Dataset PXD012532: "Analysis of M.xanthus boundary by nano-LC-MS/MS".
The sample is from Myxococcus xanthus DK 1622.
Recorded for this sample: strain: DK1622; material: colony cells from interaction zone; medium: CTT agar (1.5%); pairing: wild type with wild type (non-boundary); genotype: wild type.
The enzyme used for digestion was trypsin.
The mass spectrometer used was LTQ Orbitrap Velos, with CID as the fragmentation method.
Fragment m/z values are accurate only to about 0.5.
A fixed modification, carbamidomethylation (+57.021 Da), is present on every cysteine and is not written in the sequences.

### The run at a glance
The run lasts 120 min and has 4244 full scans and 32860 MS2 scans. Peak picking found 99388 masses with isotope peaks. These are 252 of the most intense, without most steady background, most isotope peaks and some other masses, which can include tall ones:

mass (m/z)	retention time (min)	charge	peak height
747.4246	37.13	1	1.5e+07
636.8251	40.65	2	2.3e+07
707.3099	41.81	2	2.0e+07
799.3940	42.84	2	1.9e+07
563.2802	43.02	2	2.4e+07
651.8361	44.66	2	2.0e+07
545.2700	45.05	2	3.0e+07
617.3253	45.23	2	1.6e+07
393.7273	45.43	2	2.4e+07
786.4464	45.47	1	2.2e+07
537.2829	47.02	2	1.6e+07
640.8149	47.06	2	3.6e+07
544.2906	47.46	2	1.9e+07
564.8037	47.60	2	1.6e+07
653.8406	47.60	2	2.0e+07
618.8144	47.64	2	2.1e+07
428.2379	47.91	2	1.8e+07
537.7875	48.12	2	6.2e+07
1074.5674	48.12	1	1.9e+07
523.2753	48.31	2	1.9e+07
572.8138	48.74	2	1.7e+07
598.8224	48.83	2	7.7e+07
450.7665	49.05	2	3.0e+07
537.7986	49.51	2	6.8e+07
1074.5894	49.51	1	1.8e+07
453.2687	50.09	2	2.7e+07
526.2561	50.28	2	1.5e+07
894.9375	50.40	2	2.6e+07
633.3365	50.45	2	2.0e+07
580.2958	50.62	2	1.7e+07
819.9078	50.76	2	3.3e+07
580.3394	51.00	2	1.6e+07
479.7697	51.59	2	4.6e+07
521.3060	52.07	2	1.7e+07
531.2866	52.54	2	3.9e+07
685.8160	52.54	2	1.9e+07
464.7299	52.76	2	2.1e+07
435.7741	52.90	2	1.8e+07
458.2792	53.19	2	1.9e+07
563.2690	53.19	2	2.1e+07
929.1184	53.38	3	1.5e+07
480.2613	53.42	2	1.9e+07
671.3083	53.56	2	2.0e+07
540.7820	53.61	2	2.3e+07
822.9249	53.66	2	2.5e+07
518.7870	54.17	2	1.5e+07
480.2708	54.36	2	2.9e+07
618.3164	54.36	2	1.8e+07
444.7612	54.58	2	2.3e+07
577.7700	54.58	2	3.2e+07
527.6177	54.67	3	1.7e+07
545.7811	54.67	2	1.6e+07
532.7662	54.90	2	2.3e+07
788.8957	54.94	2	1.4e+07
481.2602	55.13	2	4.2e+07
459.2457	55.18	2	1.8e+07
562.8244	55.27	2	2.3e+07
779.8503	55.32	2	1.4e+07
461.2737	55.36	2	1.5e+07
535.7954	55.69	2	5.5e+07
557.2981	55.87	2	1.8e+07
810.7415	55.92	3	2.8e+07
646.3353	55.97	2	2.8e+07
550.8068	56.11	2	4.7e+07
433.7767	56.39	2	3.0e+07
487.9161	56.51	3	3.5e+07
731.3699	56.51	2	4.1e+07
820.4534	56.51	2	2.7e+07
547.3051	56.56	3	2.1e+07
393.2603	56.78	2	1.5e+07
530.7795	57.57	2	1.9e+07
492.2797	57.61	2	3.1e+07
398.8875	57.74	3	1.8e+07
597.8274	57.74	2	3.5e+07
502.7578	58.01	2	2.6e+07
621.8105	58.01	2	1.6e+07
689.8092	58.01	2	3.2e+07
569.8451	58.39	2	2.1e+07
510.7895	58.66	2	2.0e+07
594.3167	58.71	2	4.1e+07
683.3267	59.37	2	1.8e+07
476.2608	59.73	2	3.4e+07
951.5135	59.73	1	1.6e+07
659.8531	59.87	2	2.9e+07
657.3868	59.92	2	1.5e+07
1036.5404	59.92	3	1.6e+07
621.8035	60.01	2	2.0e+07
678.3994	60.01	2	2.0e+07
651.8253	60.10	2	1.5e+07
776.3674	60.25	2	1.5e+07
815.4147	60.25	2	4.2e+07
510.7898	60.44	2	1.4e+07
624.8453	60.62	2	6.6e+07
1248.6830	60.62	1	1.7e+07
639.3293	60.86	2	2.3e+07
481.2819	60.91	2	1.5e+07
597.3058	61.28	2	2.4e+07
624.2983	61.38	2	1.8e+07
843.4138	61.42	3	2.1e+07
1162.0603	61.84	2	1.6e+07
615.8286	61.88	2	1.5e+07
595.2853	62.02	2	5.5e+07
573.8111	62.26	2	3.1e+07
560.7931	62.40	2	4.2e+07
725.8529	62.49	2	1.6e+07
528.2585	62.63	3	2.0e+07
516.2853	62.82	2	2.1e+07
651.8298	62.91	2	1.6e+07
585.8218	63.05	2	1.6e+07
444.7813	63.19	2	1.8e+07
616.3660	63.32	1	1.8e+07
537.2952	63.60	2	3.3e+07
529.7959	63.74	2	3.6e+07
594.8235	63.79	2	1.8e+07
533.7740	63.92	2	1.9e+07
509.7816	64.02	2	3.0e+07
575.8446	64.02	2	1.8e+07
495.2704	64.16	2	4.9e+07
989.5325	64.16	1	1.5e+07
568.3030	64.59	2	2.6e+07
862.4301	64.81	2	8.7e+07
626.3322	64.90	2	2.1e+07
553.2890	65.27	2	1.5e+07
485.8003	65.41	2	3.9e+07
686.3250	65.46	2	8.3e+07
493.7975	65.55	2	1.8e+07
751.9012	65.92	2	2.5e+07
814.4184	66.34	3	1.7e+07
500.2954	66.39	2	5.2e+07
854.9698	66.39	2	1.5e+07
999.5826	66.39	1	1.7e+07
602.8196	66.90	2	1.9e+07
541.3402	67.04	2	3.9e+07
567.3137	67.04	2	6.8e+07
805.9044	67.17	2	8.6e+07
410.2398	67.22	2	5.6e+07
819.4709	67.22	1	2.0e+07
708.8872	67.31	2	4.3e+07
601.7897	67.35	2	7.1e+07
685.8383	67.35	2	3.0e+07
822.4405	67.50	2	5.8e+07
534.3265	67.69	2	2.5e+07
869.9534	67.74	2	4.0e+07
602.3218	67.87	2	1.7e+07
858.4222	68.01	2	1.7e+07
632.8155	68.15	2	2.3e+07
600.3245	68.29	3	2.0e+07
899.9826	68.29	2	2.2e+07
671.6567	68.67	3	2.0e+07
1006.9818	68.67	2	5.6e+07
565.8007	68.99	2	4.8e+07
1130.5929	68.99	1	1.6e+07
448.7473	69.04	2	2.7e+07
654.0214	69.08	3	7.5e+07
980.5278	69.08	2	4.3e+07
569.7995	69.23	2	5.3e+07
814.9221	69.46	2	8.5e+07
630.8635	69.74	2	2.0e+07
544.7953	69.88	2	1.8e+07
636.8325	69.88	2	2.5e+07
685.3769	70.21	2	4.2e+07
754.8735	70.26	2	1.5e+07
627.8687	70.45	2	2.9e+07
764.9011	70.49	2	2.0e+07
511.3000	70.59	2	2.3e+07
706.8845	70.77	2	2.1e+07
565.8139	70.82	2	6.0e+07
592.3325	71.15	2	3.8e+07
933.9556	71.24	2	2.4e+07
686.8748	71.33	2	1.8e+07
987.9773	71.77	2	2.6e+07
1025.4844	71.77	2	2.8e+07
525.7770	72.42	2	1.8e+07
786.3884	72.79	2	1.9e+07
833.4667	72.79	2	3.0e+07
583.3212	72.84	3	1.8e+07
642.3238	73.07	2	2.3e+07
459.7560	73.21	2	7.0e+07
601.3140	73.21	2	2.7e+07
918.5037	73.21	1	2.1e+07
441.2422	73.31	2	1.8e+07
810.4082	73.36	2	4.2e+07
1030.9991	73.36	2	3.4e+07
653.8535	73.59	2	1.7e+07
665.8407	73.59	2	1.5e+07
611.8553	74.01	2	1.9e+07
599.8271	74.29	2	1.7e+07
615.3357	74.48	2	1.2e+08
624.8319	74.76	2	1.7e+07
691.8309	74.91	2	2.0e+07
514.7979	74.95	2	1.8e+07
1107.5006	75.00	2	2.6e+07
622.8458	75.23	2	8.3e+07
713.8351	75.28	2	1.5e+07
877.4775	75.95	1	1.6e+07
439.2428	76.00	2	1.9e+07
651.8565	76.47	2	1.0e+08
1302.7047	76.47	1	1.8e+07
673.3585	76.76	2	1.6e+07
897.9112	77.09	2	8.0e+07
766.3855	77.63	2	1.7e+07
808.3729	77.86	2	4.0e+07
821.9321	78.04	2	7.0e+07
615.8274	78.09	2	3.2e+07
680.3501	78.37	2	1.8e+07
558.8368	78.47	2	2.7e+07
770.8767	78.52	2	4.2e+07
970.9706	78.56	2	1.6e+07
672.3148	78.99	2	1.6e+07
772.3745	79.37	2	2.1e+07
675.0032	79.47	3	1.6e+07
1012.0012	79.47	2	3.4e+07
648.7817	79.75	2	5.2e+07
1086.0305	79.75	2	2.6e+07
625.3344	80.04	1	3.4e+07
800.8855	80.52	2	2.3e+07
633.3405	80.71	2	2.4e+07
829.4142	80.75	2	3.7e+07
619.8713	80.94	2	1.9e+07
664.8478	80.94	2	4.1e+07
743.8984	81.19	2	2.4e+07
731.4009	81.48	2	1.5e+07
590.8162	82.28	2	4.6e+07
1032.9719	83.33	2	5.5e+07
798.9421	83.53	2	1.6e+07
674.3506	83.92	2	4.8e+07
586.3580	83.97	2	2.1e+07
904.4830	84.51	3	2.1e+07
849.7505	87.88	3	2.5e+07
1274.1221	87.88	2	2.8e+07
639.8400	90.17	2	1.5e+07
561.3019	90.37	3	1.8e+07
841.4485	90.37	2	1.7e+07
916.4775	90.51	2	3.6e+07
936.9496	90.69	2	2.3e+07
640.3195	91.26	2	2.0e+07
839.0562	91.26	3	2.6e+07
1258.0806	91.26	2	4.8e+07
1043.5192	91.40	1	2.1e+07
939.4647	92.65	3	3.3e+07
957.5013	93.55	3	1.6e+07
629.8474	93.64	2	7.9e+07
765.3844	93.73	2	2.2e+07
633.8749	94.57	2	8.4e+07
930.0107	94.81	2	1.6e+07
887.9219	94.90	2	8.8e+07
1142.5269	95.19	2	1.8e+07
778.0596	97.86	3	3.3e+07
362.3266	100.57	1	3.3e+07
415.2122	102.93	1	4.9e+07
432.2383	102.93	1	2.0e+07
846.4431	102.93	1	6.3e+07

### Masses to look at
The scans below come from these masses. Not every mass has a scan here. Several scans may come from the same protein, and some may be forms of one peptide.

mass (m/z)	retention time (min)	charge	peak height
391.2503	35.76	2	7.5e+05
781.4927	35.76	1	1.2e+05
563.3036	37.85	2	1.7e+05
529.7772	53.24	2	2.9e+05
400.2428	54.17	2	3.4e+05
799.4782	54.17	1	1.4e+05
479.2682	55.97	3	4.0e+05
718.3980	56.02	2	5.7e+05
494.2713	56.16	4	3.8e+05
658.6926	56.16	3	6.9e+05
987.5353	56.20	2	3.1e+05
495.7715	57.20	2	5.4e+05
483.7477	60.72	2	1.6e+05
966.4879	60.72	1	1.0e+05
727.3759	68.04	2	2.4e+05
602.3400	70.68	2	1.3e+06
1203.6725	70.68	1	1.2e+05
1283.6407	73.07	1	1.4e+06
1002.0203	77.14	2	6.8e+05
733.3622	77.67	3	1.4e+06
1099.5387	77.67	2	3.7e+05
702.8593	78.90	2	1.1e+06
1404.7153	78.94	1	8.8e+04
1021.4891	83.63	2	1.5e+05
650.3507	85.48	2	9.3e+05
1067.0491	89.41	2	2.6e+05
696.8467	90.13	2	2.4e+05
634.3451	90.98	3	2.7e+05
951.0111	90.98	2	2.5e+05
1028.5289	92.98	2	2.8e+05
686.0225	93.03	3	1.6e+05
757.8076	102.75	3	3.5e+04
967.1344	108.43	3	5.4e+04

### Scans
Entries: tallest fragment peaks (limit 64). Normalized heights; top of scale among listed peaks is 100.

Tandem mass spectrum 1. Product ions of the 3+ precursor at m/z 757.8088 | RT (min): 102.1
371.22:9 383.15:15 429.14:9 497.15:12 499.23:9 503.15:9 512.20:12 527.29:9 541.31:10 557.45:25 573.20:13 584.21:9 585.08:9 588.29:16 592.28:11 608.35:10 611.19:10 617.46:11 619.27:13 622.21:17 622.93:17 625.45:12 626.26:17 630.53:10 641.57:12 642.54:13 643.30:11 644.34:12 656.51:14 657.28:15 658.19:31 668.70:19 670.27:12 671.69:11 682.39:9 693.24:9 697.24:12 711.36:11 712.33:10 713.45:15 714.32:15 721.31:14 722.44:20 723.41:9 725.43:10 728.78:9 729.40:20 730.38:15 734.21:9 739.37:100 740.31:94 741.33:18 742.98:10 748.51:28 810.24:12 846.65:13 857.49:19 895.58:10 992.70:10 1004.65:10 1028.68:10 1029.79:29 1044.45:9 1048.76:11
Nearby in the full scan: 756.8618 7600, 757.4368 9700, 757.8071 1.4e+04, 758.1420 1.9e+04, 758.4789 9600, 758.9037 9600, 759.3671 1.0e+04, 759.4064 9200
Peptide matches: none found

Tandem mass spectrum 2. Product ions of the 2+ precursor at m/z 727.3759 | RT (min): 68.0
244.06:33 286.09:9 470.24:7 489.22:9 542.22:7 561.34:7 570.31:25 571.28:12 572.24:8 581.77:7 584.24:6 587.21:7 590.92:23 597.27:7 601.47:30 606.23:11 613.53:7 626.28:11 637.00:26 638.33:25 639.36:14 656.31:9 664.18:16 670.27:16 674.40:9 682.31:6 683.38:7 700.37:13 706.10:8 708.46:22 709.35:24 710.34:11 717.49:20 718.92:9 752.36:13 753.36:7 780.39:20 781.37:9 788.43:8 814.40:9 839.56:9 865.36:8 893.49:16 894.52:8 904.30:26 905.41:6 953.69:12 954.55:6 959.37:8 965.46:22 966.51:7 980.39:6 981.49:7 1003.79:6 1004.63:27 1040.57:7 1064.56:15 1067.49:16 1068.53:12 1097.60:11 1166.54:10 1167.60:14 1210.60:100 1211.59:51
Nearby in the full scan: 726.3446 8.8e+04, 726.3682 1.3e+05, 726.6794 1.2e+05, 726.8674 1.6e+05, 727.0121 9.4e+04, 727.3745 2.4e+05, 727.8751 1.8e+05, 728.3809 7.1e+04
Peptide matches:
1. AGDLGFLGINHDPK (strong, 90%)
From: Acyl-CoA dehydrogenase (MXAN_2969, Q1D845)
Fragment assignments:
| m/z | ion |
|---|---|
| 244.06 | b3 or y2 |
| 561.34 | b6 |
| 656.31 | b7-H2O |
| 674.40 | b7 |
| 780.39 | y7 |
| 781.37 | y7 isotope |
| 893.49 | y8 |
| 894.52 | y8 isotope |
| 1040.57 | y9 |
| 1067.49 | a11 |
| 1097.60 | y10 |
| 1210.60 | y11 |
| 1211.59 | y11 isotope |

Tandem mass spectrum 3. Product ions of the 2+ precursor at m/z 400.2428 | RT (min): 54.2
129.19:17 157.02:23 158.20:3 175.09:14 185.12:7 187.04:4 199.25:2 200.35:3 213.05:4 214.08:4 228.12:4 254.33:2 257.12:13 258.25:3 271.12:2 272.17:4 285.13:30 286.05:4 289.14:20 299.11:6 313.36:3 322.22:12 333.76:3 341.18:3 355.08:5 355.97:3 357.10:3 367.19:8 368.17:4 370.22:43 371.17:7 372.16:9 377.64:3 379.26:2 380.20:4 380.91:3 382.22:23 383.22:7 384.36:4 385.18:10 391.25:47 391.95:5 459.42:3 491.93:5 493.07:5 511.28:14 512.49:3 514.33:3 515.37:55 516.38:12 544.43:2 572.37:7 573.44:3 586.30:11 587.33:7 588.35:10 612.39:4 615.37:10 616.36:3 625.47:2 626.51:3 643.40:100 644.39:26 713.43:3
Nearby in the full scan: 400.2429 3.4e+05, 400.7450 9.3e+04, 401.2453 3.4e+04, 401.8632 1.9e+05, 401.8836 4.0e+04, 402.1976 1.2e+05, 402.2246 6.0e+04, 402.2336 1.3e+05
Peptide matches:
1. GVGALLNR (very strong, 99%)
From: Glutamate--cysteine ligase (MXAN_5806, Q1D080)
Fragment assignments:
| m/z | ion |
|---|---|
| 129.19 | a2 |
| 157.02 | b2 |
| 175.09 | y1 |
| 257.12 | a4 |
| 271.12 | y2-H2O |
| 285.13 | b4 |
| 289.14 | y2 |
| 322.22 | y6^2+ |
| 370.22 | a5 |
| 372.16 | y7^2+ |
| 380.20 | b5-H2O |
| 385.18 | y3-NH3 |
| 391.25 | p-H2O^2+ |
| 511.28 | b6 |
| 515.37 | y4 |
| 516.38 | y4 isotope |
| 586.30 | y5 |
| 643.40 | y6 |
| 644.39 | y6 isotope |

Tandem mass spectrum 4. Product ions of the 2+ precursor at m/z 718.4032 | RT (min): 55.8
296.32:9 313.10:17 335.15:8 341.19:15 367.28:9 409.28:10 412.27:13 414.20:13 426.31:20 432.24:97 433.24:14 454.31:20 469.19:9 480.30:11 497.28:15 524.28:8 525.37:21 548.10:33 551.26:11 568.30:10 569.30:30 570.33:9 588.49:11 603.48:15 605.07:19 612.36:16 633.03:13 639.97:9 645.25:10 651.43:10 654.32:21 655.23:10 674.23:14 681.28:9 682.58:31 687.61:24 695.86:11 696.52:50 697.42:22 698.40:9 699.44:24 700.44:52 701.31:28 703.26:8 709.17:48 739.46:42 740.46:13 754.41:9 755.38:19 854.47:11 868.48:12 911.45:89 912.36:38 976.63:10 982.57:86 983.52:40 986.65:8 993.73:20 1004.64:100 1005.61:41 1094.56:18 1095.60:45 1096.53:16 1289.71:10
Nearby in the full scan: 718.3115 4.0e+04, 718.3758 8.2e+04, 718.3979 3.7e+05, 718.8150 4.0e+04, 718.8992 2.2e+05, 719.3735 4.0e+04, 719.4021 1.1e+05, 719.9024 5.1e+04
Peptide matches:
1. AGVLLAGDGLHPSTK (very strong, 99%)
From: DGPF domain protein (MXAN_6510, Q1CY90)
Fragment assignments:
| m/z | ion |
|---|---|
| 335.15 | y3 |
| 341.19 | b4 |
| 426.31 | a5 |
| 432.24 | y4 |
| 433.24 | y4 isotope |
| 454.31 | b5 |
| 497.28 | a6 |
| 525.37 | b6 |
| 569.30 | y5 |
| 570.33 | y5 isotope |
| 605.07 | y12^2+ |
| 682.58 | y6 |
| 709.17 | p-H2O^2+ |
| 739.46 | y7 |
| 740.46 | y7 isotope |
| 754.41 | b9 |
| 854.47 | y8 |
| 911.45 | y9 |
| 912.36 | y9 isotope |
| 976.63 | a11 |
| 982.57 | y10 |
| 983.52 | y10 isotope |
| 986.65 | b11-H2O |
| 1004.64 | b11 |
| 1005.61 | b11 isotope |
| 1095.60 | y11 |
| 1096.53 | y11 isotope |
| 1289.71 | b14 |

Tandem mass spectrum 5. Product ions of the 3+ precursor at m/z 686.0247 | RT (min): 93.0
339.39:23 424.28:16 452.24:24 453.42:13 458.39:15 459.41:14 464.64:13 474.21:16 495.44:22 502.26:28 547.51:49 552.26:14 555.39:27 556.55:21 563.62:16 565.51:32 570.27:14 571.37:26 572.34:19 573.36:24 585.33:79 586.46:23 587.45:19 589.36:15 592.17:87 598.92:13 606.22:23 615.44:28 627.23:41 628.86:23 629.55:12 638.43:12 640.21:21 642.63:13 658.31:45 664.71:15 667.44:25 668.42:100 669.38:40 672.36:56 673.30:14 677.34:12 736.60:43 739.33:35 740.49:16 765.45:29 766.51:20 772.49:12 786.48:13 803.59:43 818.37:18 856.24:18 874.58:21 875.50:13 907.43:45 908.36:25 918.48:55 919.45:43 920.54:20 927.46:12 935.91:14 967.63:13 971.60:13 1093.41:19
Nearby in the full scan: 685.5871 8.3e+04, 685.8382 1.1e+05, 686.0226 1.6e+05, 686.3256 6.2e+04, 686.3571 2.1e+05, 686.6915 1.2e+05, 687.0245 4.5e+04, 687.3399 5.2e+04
Peptide matches:
1. LPQGVTWESLAAMSPEAIR (strong, 90%)
From: Cytochrome c (MXAN_5402, Q1D1C4)
Fragment assignments:
| m/z | ion |
|---|---|
| 339.39 | b3 |
| 495.44 | b5 |
| 547.51 | b10-H2O^2+ |
| 573.36 | y11^2+ |
| 585.33 | y5 |
| 586.46 | y5 isotope |
| 592.17 | b11^2+ |
| 627.23 | b12^2+ |
| 672.36 | y6 |
| 673.30 | y6 isotope |
| 736.60 | b14^2+ |
| 765.45 | b7-NH3 |
| 803.59 | y7 |
| 874.58 | y8 |
| 875.50 | y8 isotope |

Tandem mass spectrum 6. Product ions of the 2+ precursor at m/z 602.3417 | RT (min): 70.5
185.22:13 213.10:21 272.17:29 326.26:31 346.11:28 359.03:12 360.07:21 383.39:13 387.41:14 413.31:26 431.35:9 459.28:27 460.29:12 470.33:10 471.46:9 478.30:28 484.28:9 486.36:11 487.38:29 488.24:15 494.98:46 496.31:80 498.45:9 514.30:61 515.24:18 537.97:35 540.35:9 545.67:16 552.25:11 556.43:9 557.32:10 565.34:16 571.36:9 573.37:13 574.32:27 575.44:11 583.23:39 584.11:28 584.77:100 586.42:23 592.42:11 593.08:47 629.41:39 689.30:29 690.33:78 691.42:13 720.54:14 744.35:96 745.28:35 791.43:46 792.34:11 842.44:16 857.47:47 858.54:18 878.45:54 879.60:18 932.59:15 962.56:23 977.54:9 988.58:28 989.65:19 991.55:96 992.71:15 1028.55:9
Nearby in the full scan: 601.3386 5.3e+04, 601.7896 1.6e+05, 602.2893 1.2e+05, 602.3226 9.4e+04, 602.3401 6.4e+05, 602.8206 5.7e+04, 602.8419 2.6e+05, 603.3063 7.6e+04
Peptide matches:
1. LVLSTSPFSPR (very strong, 99%)
From: Protein arginine N-methyltransferase domain-containing protein (MXAN_4412, Q1D440)
Fragment assignments:
| m/z | ion |
|---|---|
| 185.22 | a2 |
| 213.10 | b2 |
| 272.17 | y2 |
| 326.26 | b3 |
| 413.31 | b4 |
| 486.36 | a5 |
| 496.31 | y9^2+ or b5-H2O |
| 514.30 | b5 |
| 515.24 | b5 isotope |
| 573.37 | a6 |
| 593.08 | p-H2O^2+ |
| 690.33 | y6 |
| 691.42 | y6 isotope |
| 791.43 | y7 |
| 792.34 | y7 isotope |
| 878.45 | y8 |
| 879.60 | y8 isotope |
| 932.59 | b9 |
| 991.55 | y9 |
| 992.71 | y9 isotope |

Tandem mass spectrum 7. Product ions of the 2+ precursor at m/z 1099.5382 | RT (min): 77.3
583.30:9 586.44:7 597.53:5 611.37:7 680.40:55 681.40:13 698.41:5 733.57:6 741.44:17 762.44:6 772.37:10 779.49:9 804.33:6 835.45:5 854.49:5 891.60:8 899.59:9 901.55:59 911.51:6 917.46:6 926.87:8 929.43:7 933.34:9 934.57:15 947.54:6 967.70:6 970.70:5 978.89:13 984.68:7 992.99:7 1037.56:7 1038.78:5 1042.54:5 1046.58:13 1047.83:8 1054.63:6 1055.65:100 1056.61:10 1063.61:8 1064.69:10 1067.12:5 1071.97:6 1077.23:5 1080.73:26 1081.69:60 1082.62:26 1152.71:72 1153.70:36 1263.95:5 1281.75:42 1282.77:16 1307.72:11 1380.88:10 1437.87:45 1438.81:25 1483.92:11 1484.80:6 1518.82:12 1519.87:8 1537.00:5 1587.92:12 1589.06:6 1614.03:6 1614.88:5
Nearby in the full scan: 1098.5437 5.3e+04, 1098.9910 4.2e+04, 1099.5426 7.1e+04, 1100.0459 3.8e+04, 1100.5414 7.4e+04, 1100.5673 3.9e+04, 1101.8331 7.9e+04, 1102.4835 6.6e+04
Peptide matches:
1. IEVCCVGVEPEFVPSIAHR (very strong, 99%)
From: Protein arginine N-methyltransferase domain-containing protein (MXAN_4412, Q1D440)
Fragment assignments:
| m/z | ion |
|---|---|
| 583.30 | y5 |
| 680.40 | y6 |
| 681.40 | y6 isotope |
| 733.57 | a6 |
| 762.44 | y7-NH3 |
| 779.49 | y7 |
| 899.59 | b8-H2O |
| 917.46 | b8 |
| 978.89 | y17^2+ |
| 1037.56 | y9-H2O |
| 1046.58 | b9 |
| 1055.65 | y9 |
| 1056.61 | y9 isotope |
| 1152.71 | y10 |
| 1153.70 | y10 isotope |
| 1281.75 | y11 |
| 1282.77 | y11 isotope |
| 1380.88 | y12 |
| 1437.87 | y13 |
| 1438.81 | y13 isotope |
| 1518.82 | b13 |
| 1537.00 | y14 |

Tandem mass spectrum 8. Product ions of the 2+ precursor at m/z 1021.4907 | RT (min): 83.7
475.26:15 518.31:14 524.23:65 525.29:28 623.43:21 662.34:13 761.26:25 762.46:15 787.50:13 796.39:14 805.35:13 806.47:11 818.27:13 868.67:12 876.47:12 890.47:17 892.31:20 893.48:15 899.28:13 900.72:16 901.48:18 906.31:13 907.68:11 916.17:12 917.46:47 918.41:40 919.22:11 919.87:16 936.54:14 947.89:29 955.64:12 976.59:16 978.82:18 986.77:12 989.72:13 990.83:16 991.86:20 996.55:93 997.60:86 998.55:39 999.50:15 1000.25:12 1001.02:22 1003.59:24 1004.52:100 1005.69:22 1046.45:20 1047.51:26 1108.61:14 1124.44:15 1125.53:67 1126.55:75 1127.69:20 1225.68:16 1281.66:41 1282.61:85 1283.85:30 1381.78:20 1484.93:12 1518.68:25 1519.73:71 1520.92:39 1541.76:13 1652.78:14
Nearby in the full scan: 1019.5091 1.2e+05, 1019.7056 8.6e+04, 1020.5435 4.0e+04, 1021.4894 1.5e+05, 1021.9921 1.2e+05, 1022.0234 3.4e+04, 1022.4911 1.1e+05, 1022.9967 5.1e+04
Compared with scan 7, this peptide measures about 156.09 Da lighter. Recurring here: scan 7's b8, b9 and b13. Shifted by that mass: that scan's y6 to 524.23 (y5 here), y7 to 623.43 (y6 here), y10 to 996.55 (y9 here), y11 to 1125.53 (y10 here), y13 to 1281.66 (y12 here).
Peptide matches:
1. IEVCCVGVEPEFVPSIAH (very strong, 99%)
From: Protein arginine N-methyltransferase domain-containing protein (MXAN_4412, Q1D440)
Fragment assignments:
| m/z | ion |
|---|---|
| 524.23 | y5 |
| 525.29 | y5 isotope |
| 623.43 | y6 |
| 662.34 | b5 |
| 761.26 | b6 |
| 818.27 | b7 |
| 900.72 | y16^2+ |
| 917.46 | b8 |
| 996.55 | y9 |
| 1046.45 | b9 |
| 1125.53 | y10 |
| 1281.66 | y12 |
| 1518.68 | b13 |

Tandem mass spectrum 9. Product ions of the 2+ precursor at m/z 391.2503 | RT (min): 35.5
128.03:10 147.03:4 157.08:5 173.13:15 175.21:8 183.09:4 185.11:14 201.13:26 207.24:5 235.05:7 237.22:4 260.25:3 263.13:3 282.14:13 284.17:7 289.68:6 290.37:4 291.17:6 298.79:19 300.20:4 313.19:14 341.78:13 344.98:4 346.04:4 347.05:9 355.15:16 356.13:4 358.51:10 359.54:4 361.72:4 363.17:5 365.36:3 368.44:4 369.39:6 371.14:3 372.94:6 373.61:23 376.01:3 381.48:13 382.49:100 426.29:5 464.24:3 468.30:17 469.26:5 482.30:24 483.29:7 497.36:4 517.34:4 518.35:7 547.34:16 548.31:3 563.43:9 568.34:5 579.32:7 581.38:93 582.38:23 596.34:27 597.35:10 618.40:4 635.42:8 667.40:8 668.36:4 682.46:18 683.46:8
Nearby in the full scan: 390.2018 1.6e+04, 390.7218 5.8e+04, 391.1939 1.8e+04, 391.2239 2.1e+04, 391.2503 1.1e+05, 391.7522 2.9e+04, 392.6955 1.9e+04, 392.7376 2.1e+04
Peptide matches:
1. VTVVVHK (strong, 95%)
From: Large ribosomal subunit protein uL15 (rplO, Q1D756)
Fragment assignments:
| m/z | ion |
|---|---|
| 147.03 | y1 |
| 173.13 | a2 |
| 183.09 | b2-H2O |
| 201.13 | b2 |
| 282.14 | b3-H2O |
| 284.17 | y2 |
| 300.20 | b3 |
| 341.78 | y6^2+ |
| 382.49 | p-H2O^2+ |
| 482.30 | y4 |
| 483.29 | y4 isotope |
| 581.38 | y5 |
| 582.38 | y5 isotope |
| 635.42 | b6 |
| 682.46 | y6 |
| 683.46 | y6 isotope |

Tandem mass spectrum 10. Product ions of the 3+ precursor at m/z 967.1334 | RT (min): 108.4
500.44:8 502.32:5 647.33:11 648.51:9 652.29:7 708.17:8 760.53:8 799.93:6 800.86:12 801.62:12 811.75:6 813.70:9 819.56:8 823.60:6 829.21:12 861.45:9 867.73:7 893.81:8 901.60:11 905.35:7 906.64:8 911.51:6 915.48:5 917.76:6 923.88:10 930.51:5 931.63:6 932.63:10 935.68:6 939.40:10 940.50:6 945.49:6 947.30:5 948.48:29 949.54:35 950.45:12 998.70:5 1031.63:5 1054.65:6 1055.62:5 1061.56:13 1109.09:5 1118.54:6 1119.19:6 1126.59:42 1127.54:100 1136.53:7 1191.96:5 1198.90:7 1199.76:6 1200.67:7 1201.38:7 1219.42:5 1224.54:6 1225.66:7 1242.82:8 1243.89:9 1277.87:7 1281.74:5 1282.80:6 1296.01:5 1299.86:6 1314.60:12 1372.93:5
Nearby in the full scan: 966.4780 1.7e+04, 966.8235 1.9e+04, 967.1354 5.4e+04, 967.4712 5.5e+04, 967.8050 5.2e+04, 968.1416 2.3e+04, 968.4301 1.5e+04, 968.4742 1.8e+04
Peptide matches:
1. EGFEGKPPDLNDWTDHLSTLFPEVR (very strong, 99%)
From: Glutamate--cysteine ligase (MXAN_5806, Q1D080)
Fragment assignments:
| m/z | ion |
|---|---|
| 500.44 | y4 |
| 647.33 | y5 |
| 760.53 | y6 |
| 800.86 | y13^2+ or b21^3+ |
| 861.45 | y7 |
| 915.48 | y15^2+ |
| 930.51 | y8-H2O |
| 939.40 | b9-H2O |
| 940.50 | b9-H2O isotope |
| 948.48 | y8 |
| 1061.56 | y9 |
| 1126.59 | y19^2+ |
| 1200.67 | b21^2+ |

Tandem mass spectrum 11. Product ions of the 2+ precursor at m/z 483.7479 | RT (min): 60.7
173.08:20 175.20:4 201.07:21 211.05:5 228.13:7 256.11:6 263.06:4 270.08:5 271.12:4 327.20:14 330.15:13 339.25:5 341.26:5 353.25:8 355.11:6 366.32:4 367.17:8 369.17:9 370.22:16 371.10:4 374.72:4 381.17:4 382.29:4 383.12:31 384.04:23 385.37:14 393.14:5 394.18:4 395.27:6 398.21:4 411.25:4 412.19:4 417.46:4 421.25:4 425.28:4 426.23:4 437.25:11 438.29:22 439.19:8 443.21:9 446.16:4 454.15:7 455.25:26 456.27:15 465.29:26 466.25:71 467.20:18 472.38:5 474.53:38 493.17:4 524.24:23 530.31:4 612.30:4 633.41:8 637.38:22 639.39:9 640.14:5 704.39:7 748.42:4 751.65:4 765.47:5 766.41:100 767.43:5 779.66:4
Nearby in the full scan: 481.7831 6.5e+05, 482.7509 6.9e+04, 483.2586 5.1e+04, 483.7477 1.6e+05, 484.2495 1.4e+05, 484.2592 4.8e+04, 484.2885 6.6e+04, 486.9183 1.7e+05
Peptide matches:
1. TVELSFDR (very strong, 99%)
From: TssC1 N-terminal domain-containing protein (MXAN_0113, Q1DG27)
Fragment assignments:
| m/z | ion |
|---|---|
| 173.08 | a2 |
| 175.20 | y1 |
| 201.07 | b2 |
| 330.15 | b3 |
| 425.28 | b4-H2O |
| 437.25 | y3 |
| 443.21 | b4 |
| 474.53 | p-H2O^2+ |
| 524.24 | y4 |
| 530.31 | b5 |
| 637.38 | y5 |
| 748.42 | y6-H2O |
| 766.41 | y6 |
| 767.43 | y6 isotope |

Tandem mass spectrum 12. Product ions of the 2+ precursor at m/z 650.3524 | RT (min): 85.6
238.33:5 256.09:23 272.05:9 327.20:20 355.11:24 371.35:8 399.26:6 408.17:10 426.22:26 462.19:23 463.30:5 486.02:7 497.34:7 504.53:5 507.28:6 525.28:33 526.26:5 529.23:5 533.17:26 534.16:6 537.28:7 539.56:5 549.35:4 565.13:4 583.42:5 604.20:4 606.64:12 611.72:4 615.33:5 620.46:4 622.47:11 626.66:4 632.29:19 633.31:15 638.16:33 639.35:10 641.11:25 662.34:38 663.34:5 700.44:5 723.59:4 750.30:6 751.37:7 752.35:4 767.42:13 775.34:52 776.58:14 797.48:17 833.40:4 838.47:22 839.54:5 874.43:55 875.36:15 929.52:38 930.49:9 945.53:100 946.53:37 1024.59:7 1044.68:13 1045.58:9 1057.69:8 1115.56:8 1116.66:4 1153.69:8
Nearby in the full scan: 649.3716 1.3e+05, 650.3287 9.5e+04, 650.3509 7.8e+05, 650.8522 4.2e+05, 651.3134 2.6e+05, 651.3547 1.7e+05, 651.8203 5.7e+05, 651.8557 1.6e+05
Peptide matches:
1. SPAVAVLEAWEK (very strong, 99%)
From: Glutamate--cysteine ligase (MXAN_5806, Q1D080)
Fragment assignments:
| m/z | ion |
|---|---|
| 256.09 | b3 |
| 327.20 | a4 |
| 355.11 | b4 |
| 408.17 | b5-H2O |
| 426.22 | b5 |
| 462.19 | y3 |
| 463.30 | y3 isotope |
| 497.34 | a6 |
| 507.28 | b6-H2O |
| 525.28 | b6 |
| 526.26 | b6 isotope |
| 533.17 | y4 |
| 534.16 | y4 isotope |
| 620.46 | b7-H2O |
| 662.34 | y5 |
| 663.34 | y5 isotope |
| 767.42 | b8 |
| 775.34 | y6 |
| 838.47 | b9 |
| 839.54 | b9 isotope |
| 874.43 | y7 |
| 875.36 | y7 isotope |
| 945.53 | y8 |
| 946.53 | y8 isotope |
| 1024.59 | b10 |
| 1044.68 | y9 |
| 1045.58 | y9 isotope |
| 1115.56 | y10 |
| 1116.66 | y10 isotope |
| 1153.69 | b11 |

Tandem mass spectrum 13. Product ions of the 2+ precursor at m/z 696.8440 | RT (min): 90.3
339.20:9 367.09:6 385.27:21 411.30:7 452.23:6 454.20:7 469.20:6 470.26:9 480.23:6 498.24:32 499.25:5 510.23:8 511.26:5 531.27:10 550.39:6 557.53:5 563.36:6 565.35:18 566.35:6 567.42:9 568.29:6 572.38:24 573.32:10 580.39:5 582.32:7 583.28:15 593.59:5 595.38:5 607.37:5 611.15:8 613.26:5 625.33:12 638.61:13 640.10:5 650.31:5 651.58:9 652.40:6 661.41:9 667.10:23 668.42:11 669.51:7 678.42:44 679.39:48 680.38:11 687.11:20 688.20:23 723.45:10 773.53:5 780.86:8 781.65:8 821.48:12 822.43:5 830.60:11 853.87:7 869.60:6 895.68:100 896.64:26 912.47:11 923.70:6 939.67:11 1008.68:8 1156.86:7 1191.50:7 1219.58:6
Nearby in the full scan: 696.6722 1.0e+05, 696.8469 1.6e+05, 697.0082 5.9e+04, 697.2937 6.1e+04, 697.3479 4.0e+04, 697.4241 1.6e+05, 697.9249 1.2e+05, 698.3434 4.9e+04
Peptide matches: unassigned

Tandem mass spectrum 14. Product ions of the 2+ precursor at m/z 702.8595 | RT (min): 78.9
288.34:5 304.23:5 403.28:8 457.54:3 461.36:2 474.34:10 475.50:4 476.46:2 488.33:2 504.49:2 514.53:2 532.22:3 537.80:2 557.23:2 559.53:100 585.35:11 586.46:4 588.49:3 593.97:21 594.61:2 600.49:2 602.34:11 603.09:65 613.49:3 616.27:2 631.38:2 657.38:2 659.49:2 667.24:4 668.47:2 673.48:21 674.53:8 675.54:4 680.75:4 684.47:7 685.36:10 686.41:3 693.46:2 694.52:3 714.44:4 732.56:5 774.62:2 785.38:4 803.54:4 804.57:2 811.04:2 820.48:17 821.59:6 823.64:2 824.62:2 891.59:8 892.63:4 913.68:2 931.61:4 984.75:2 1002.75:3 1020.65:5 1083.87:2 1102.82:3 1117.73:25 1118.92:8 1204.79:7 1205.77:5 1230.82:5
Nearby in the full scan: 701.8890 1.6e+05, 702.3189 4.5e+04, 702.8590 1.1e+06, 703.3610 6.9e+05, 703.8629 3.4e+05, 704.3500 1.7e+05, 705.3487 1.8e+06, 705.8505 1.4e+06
Peptide matches:
1. SLSPEAFAQAVER (very strong, 99%)
From: Protein arginine N-methyltransferase domain-containing protein (MXAN_4412, Q1D440)
Fragment assignments:
| m/z | ion |
|---|---|
| 288.34 | b3 |
| 304.23 | y2 |
| 403.28 | y3 |
| 474.34 | y4 |
| 475.50 | y4 isotope |
| 514.53 | b5 |
| 559.53 | y10^2+ |
| 585.35 | b6 |
| 586.46 | b6 isotope |
| 593.97 | y11-H2O^2+ |
| 602.34 | y5 |
| 603.09 | y11^2+ |
| 673.48 | y6 |
| 674.53 | y6 isotope |
| 714.44 | b7-H2O |
| 732.56 | b7 |
| 820.48 | y7 |
| 821.59 | y7 isotope |
| 891.59 | y8 |
| 892.63 | y8 isotope |
| 913.68 | b9-H2O |
| 931.61 | b9 |
| 1020.65 | y9 |
| 1117.73 | y10 |
| 1118.92 | y10 isotope |
| 1204.79 | y11 |
| 1205.77 | y11 isotope |
| 1230.82 | b12 |

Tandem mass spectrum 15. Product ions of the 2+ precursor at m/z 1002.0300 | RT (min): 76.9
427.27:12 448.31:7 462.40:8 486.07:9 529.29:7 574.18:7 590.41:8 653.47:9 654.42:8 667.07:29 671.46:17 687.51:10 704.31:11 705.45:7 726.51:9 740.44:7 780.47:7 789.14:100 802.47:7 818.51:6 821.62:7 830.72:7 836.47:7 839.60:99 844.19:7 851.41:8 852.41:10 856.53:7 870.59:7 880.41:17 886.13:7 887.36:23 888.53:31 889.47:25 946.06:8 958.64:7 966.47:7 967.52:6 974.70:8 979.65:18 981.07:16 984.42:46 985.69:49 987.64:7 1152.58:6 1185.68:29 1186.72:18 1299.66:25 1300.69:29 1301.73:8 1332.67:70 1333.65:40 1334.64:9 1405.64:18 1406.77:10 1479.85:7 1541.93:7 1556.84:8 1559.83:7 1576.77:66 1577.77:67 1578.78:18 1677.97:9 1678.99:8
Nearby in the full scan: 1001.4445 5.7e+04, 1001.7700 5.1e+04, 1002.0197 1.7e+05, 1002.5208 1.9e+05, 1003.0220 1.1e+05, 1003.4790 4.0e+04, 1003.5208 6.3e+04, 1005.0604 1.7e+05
Peptide matches:
1. LLVTPFPQQQFNQTADR (strong, 90%)
From: Cytochrome c (MXAN_5402, Q1D1C4)
Fragment assignments:
| m/z | ion |
|---|---|
| 427.27 | b4 |
| 462.40 | y4 |
| 590.41 | y5 |
| 653.47 | b6-H2O |
| 667.07 | y11^2+ |
| 671.46 | b6 |
| 704.31 | y6 |
| 789.14 | y13^2+ |
| 839.60 | y14^2+ |
| 851.41 | y7 |
| 979.65 | y8 |
| 1152.58 | b10 |
| 1299.66 | b11 |
| 1332.67 | y11 |
| 1333.65 | y11 isotope |
| 1479.85 | y12 |
| 1541.93 | b13 |
| 1559.83 | y13-NH3 |
| 1576.77 | y13 |
| 1577.77 | y13 isotope |
| 1677.97 | y14 |
| 1678.99 | y14 isotope |

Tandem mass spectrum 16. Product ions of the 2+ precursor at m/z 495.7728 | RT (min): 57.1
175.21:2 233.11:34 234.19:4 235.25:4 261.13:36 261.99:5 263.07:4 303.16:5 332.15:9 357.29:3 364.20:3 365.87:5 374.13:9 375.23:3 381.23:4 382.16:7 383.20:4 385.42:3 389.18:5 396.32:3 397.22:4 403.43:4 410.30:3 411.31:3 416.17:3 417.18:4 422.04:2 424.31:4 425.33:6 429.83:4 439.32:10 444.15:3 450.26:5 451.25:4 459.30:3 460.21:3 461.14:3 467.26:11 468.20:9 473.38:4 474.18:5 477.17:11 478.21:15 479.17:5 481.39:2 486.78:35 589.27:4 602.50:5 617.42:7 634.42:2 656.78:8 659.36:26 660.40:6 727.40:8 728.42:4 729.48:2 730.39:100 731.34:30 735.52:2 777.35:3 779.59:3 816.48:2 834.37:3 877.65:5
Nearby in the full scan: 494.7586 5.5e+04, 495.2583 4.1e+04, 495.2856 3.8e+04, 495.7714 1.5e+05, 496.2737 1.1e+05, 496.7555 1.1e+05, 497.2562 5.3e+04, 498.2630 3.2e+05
Peptide matches:
1. LFAGDLAQR (very strong, 99%)
From: Acyl-CoA dehydrogenase (MXAN_2969, Q1D845)
Fragment assignments:
| m/z | ion |
|---|---|
| 175.21 | y1 |
| 233.11 | a2 |
| 261.13 | b2 |
| 303.16 | y2 |
| 332.15 | b3 |
| 374.13 | y3 |
| 375.23 | y3 isotope |
| 389.18 | b4 |
| 439.32 | y8^2+ |
| 486.78 | p-H2O^2+ |
| 617.42 | b6 |
| 659.36 | y6 |
| 730.39 | y7 |
| 731.34 | y7 isotope |
| 816.48 | b8 |

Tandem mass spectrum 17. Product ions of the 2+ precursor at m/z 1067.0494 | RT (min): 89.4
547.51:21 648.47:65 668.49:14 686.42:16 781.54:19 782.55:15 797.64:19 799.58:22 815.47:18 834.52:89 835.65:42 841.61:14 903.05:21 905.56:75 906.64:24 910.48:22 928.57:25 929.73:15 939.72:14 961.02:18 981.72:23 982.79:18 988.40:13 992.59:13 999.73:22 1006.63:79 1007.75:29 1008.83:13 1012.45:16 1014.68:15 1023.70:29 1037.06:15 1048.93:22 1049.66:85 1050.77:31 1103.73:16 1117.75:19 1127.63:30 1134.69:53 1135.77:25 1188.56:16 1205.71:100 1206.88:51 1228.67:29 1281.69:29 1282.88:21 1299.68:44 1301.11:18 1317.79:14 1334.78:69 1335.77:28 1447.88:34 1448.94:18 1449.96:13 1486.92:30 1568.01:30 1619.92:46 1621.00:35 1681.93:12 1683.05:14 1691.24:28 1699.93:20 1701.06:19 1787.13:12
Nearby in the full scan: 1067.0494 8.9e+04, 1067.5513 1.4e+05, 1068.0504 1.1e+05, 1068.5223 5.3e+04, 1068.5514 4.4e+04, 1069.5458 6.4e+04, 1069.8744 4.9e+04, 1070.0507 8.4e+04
Peptide matches:
1. TIDLAGDLEAQTAGETLSSLK (very strong, 99%)
From: Protein arginine N-methyltransferase domain-containing protein (MXAN_4412, Q1D440)
Fragment assignments:
| m/z | ion |
|---|---|
| 547.51 | y5 |
| 648.47 | y6 |
| 668.49 | b7-H2O |
| 686.42 | b7 |
| 781.54 | b8-H2O |
| 799.58 | b8 |
| 834.52 | y8 |
| 835.65 | y8 isotope |
| 905.56 | y9 |
| 906.64 | y9 isotope |
| 910.48 | b9-H2O |
| 928.57 | b9 |
| 929.73 | b9 isotope |
| 1006.63 | y10 |
| 1007.75 | y10 isotope |
| 1127.63 | b11 |
| 1134.69 | y11 |
| 1135.77 | y11 isotope |
| 1205.71 | y12 |
| 1206.88 | y12 isotope |
| 1228.67 | b12 |
| 1281.69 | b13-H2O |
| 1282.88 | b13-H2O isotope |
| 1299.68 | b13 |
| 1334.78 | y13 |
| 1335.77 | y13 isotope |
| 1447.88 | y14 |
| 1448.94 | y14 isotope |
| 1619.92 | y16 |
| 1621.00 | y16 isotope |
| 1681.93 | b17-H2O |
| 1699.93 | b17 |
| 1701.06 | b17 isotope |

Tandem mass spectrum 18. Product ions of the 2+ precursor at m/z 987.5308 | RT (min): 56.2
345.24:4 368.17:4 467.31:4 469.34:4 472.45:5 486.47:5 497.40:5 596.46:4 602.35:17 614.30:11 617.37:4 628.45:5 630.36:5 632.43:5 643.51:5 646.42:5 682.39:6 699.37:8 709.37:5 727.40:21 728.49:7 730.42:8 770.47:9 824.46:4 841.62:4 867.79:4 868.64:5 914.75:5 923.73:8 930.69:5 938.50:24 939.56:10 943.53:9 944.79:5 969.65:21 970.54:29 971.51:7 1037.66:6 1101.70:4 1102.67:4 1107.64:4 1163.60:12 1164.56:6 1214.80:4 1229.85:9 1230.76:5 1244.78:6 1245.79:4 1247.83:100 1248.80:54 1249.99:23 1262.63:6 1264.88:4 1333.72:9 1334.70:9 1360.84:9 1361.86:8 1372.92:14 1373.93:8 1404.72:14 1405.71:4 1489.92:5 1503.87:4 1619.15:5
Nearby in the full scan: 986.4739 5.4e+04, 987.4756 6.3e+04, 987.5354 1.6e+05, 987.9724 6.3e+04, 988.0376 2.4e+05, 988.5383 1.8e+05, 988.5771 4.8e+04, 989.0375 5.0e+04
Peptide matches:
1. AGGAVEEIPLVAHKPESAAK (very strong, 99%)
From: Large ribosomal subunit protein uL15 (rplO, Q1D756)
Fragment assignments:
| m/z | ion |
|---|---|
| 467.31 | b6-H2O |
| 602.35 | y6 |
| 614.30 | b7 |
| 699.37 | a8 |
| 709.37 | b8-H2O |
| 727.40 | b8 |
| 728.49 | b8 isotope |
| 730.42 | y7 |
| 824.46 | b9 |
| 923.73 | y18^2+ |
| 938.50 | y9 |
| 939.56 | y9 isotope |
| 1037.66 | y10 |
| 1107.64 | b12 |
| 1244.78 | b13 |
| 1245.79 | b13 isotope |
| 1247.83 | y12 |
| 1248.80 | y12 isotope |
| 1360.84 | y13 |
| 1361.86 | y13 isotope |
| 1372.92 | b14 |
| 1373.93 | b14 isotope |
| 1489.92 | y14 |

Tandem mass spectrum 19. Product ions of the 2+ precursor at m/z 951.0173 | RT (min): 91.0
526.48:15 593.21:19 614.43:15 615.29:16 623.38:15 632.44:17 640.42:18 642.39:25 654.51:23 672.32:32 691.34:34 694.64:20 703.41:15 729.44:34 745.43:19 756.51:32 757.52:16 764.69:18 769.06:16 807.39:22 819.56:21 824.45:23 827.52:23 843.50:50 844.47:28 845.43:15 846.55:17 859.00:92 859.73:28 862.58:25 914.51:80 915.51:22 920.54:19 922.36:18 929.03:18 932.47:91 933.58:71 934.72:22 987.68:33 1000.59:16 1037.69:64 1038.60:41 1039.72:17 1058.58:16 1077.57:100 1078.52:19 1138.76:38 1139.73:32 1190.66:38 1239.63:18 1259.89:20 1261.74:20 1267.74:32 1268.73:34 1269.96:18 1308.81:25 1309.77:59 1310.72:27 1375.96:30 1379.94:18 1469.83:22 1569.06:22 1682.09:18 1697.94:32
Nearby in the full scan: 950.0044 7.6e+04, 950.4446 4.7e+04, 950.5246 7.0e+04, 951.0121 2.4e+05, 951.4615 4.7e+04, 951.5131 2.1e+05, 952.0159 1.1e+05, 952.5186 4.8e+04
Peptide matches:
1. LAPLMNALYANSPIVEGK (very strong, 99%)
From: Glutamate--cysteine ligase (MXAN_5806, Q1D080)
Fragment assignments:
| m/z | ion |
|---|---|
| 623.38 | b6-NH3 |
| 640.42 | b6 |
| 642.39 | y6 |
| 729.44 | y7 |
| 807.39 | b8-NH3 |
| 824.45 | b8 |
| 843.50 | y8 |
| 844.47 | y8 isotope |
| 859.00 | y16^2+ |
| 914.51 | y9 |
| 915.51 | y9 isotope |
| 987.68 | b9 |
| 1058.58 | b10 |
| 1077.57 | y10 |
| 1078.52 | y10 isotope |
| 1190.66 | y11 |
| 1261.74 | y12 |
| 1469.83 | b14 |
| 1697.94 | b16 |

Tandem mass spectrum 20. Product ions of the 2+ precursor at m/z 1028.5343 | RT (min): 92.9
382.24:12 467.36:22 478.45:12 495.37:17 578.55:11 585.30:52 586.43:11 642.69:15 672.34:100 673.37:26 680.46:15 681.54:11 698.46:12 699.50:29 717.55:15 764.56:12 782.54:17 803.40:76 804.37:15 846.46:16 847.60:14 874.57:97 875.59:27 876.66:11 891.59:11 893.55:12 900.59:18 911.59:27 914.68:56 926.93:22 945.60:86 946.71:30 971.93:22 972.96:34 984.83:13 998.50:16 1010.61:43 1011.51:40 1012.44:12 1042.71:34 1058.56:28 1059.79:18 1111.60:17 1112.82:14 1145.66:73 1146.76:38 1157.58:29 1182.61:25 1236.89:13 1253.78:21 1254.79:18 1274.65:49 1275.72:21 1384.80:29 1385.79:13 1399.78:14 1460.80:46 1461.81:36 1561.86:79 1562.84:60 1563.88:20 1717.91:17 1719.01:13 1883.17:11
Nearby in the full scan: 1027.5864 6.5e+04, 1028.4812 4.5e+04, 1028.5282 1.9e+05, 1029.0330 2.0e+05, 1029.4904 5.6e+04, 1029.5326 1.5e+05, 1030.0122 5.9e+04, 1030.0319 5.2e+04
The same neutral mass as scan 5, in a different charge state and at about the same time. The peaks in common include scan 5's b5, y5, y6, y7 and y8.
Peptide matches:
1. LPQGVTWESLAAMSPEAIR (very strong, 99%)
From: Cytochrome c (MXAN_5402, Q1D1C4)
Fragment assignments:
| m/z | ion |
|---|---|
| 467.36 | a5 |
| 478.45 | b5-NH3 |
| 495.37 | b5 |
| 578.55 | b6-H2O |
| 585.30 | y5 |
| 586.43 | y5 isotope |
| 672.34 | y6 |
| 673.37 | y6 isotope |
| 764.56 | b7-H2O |
| 782.54 | b7 |
| 803.40 | y7 |
| 804.37 | y7 isotope |
| 874.57 | y8 |
| 875.59 | y8 isotope |
| 893.55 | b8-H2O |
| 911.59 | b8 |
| 914.68 | y17-H2O^2+ |
| 945.60 | y9 |
| 946.71 | y9 isotope |
| 998.50 | b9 |
| 1058.56 | y10 |
| 1111.60 | b10 |
| 1145.66 | y11 |
| 1146.76 | y11 isotope |
| 1182.61 | b11 |
| 1253.78 | b12 |
| 1254.79 | b12 isotope |
| 1274.65 | y12 |
| 1275.72 | y12 isotope |
| 1384.80 | b13 |
| 1385.79 | b13 isotope |
| 1460.80 | y13 |
| 1461.81 | y13 isotope |
| 1561.86 | y14 |
| 1562.84 | y14 isotope |
| 1717.91 | y16 |
| 1719.01 | y16 isotope |

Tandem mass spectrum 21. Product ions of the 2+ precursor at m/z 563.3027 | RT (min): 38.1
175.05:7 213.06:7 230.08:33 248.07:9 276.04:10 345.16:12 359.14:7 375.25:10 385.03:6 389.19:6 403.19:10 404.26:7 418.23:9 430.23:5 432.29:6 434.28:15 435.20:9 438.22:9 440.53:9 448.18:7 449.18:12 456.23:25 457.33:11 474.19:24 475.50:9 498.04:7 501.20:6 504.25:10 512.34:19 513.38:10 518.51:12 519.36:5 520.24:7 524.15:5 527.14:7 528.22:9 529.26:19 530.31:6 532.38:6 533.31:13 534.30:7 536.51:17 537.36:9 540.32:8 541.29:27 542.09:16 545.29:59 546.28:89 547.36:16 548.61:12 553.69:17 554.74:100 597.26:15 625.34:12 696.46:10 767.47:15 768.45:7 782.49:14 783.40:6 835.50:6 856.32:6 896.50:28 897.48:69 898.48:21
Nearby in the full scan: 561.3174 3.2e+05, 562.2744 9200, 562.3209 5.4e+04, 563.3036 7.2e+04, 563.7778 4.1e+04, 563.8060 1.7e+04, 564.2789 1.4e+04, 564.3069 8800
Peptide matches:
1. TQEAALHTVR (very strong, 99%)
From: Protein arginine N-methyltransferase domain-containing protein (MXAN_4412, Q1D440)
Fragment assignments:
| m/z | ion |
|---|---|
| 175.05 | y1 |
| 213.06 | b2-NH3 |
| 230.08 | b2 |
| 359.14 | b3 |
| 375.25 | y3 |
| 430.23 | b4 |
| 501.20 | b5 |
| 512.34 | y4 |
| 554.74 | p-H2O^2+ |
| 597.26 | b6-NH3 |
| 625.34 | y5 |
| 696.46 | y6 |
| 767.47 | y7 |
| 768.45 | y7 isotope |
| 835.50 | b8-NH3 |
| 896.50 | y8 |

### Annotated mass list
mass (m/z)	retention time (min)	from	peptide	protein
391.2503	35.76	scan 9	VTVVVHK	rplO
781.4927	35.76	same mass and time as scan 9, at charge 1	VTVVVHK	rplO
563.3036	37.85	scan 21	TQEAALHTVR	Protein arginine N-methyltransferase domain-containing protein (Q1D440)
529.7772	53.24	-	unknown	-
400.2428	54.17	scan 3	GVGALLNR	Glutamate--cysteine ligase (Q1D080)
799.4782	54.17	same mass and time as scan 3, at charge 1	GVGALLNR	Glutamate--cysteine ligase (Q1D080)
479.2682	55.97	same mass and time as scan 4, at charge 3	AGVLLAGDGLHPSTK	DGPF domain protein (Q1CY90)
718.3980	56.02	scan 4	AGVLLAGDGLHPSTK	DGPF domain protein (Q1CY90)
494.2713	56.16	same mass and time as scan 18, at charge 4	AGGAVEEIPLVAHKPESAAK	rplO
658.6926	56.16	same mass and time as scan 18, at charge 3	AGGAVEEIPLVAHKPESAAK	rplO
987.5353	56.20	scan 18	AGGAVEEIPLVAHKPESAAK	rplO
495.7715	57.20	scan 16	LFAGDLAQR	Acyl-CoA dehydrogenase (Q1D845)
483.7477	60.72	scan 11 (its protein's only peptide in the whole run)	TVELSFDR	TssC1 N-terminal domain-containing protein (Q1DG27) (rests on one peptide)
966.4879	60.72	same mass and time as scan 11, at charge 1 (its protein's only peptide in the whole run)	TVELSFDR	TssC1 N-terminal domain-containing protein (Q1DG27) (rests on one peptide)
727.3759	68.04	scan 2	AGDLGFLGINHDPK	Acyl-CoA dehydrogenase (Q1D845)
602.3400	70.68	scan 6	LVLSTSPFSPR	Protein arginine N-methyltransferase domain-containing protein (Q1D440)
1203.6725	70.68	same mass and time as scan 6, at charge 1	LVLSTSPFSPR	Protein arginine N-methyltransferase domain-containing protein (Q1D440)
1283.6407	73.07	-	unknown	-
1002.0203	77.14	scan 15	LLVTPFPQQQFNQTADR	Cytochrome c (Q1D1C4)
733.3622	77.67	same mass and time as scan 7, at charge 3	IEVCCVGVEPEFVPSIAHR	Protein arginine N-methyltransferase domain-containing protein (Q1D440)
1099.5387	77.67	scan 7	IEVCCVGVEPEFVPSIAHR	Protein arginine N-methyltransferase domain-containing protein (Q1D440)
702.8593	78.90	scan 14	SLSPEAFAQAVER	Protein arginine N-methyltransferase domain-containing protein (Q1D440)
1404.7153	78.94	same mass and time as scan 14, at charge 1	SLSPEAFAQAVER	Protein arginine N-methyltransferase domain-containing protein (Q1D440)
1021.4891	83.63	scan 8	IEVCCVGVEPEFVPSIAH	Protein arginine N-methyltransferase domain-containing protein (Q1D440)
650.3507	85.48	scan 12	SPAVAVLEAWEK	Glutamate--cysteine ligase (Q1D080)
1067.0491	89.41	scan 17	TIDLAGDLEAQTAGETLSSLK	Protein arginine N-methyltransferase domain-containing protein (Q1D440)
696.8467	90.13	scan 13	unknown	-
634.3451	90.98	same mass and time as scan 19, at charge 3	LAPLMNALYANSPIVEGK	Glutamate--cysteine ligase (Q1D080)
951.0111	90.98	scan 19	LAPLMNALYANSPIVEGK	Glutamate--cysteine ligase (Q1D080)
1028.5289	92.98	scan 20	LPQGVTWESLAAMSPEAIR	Cytochrome c (Q1D1C4)
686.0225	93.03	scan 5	LPQGVTWESLAAMSPEAIR	Cytochrome c (Q1D1C4)
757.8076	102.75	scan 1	unknown	-
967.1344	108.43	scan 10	EGFEGKPPDLNDWTDHLSTLFPEVR	Glutamate--cysteine ligase (Q1D080)

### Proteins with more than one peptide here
- Scans 2 and 16: 2 peptides of Acyl-CoA dehydrogenase (MXAN_2969, Q1D845). These scans cover residues 45-58 and 321-329 of its 379 residues.
- Scans 3, 10, 12 and 19: 4 peptides of Glutamate--cysteine ligase (MXAN_5806, Q1D080). These scans cover residues 59-66, 204-221, 288-312 and 421-432 of its 445 residues.
- Scans 5, 15 and 20: 2 peptides of Cytochrome c (MXAN_5402, Q1D1C4). These scans cover residues 99-117 and 218-234 of its 468 residues.
- Scans 6, 7, 8, 14, 17 and 21: 6 peptides of Protein arginine N-methyltransferase domain-containing protein (MXAN_4412, Q1D440). These scans cover residues 76-85, 89-101, 265-283, 343-363 and 385-395 of its 437 residues.
- Scans 9 and 18: 2 peptides of Large ribosomal subunit protein uL15 (rplO, Q1D756). These scans cover residues 123-129 and 141-160 of its 175 residues.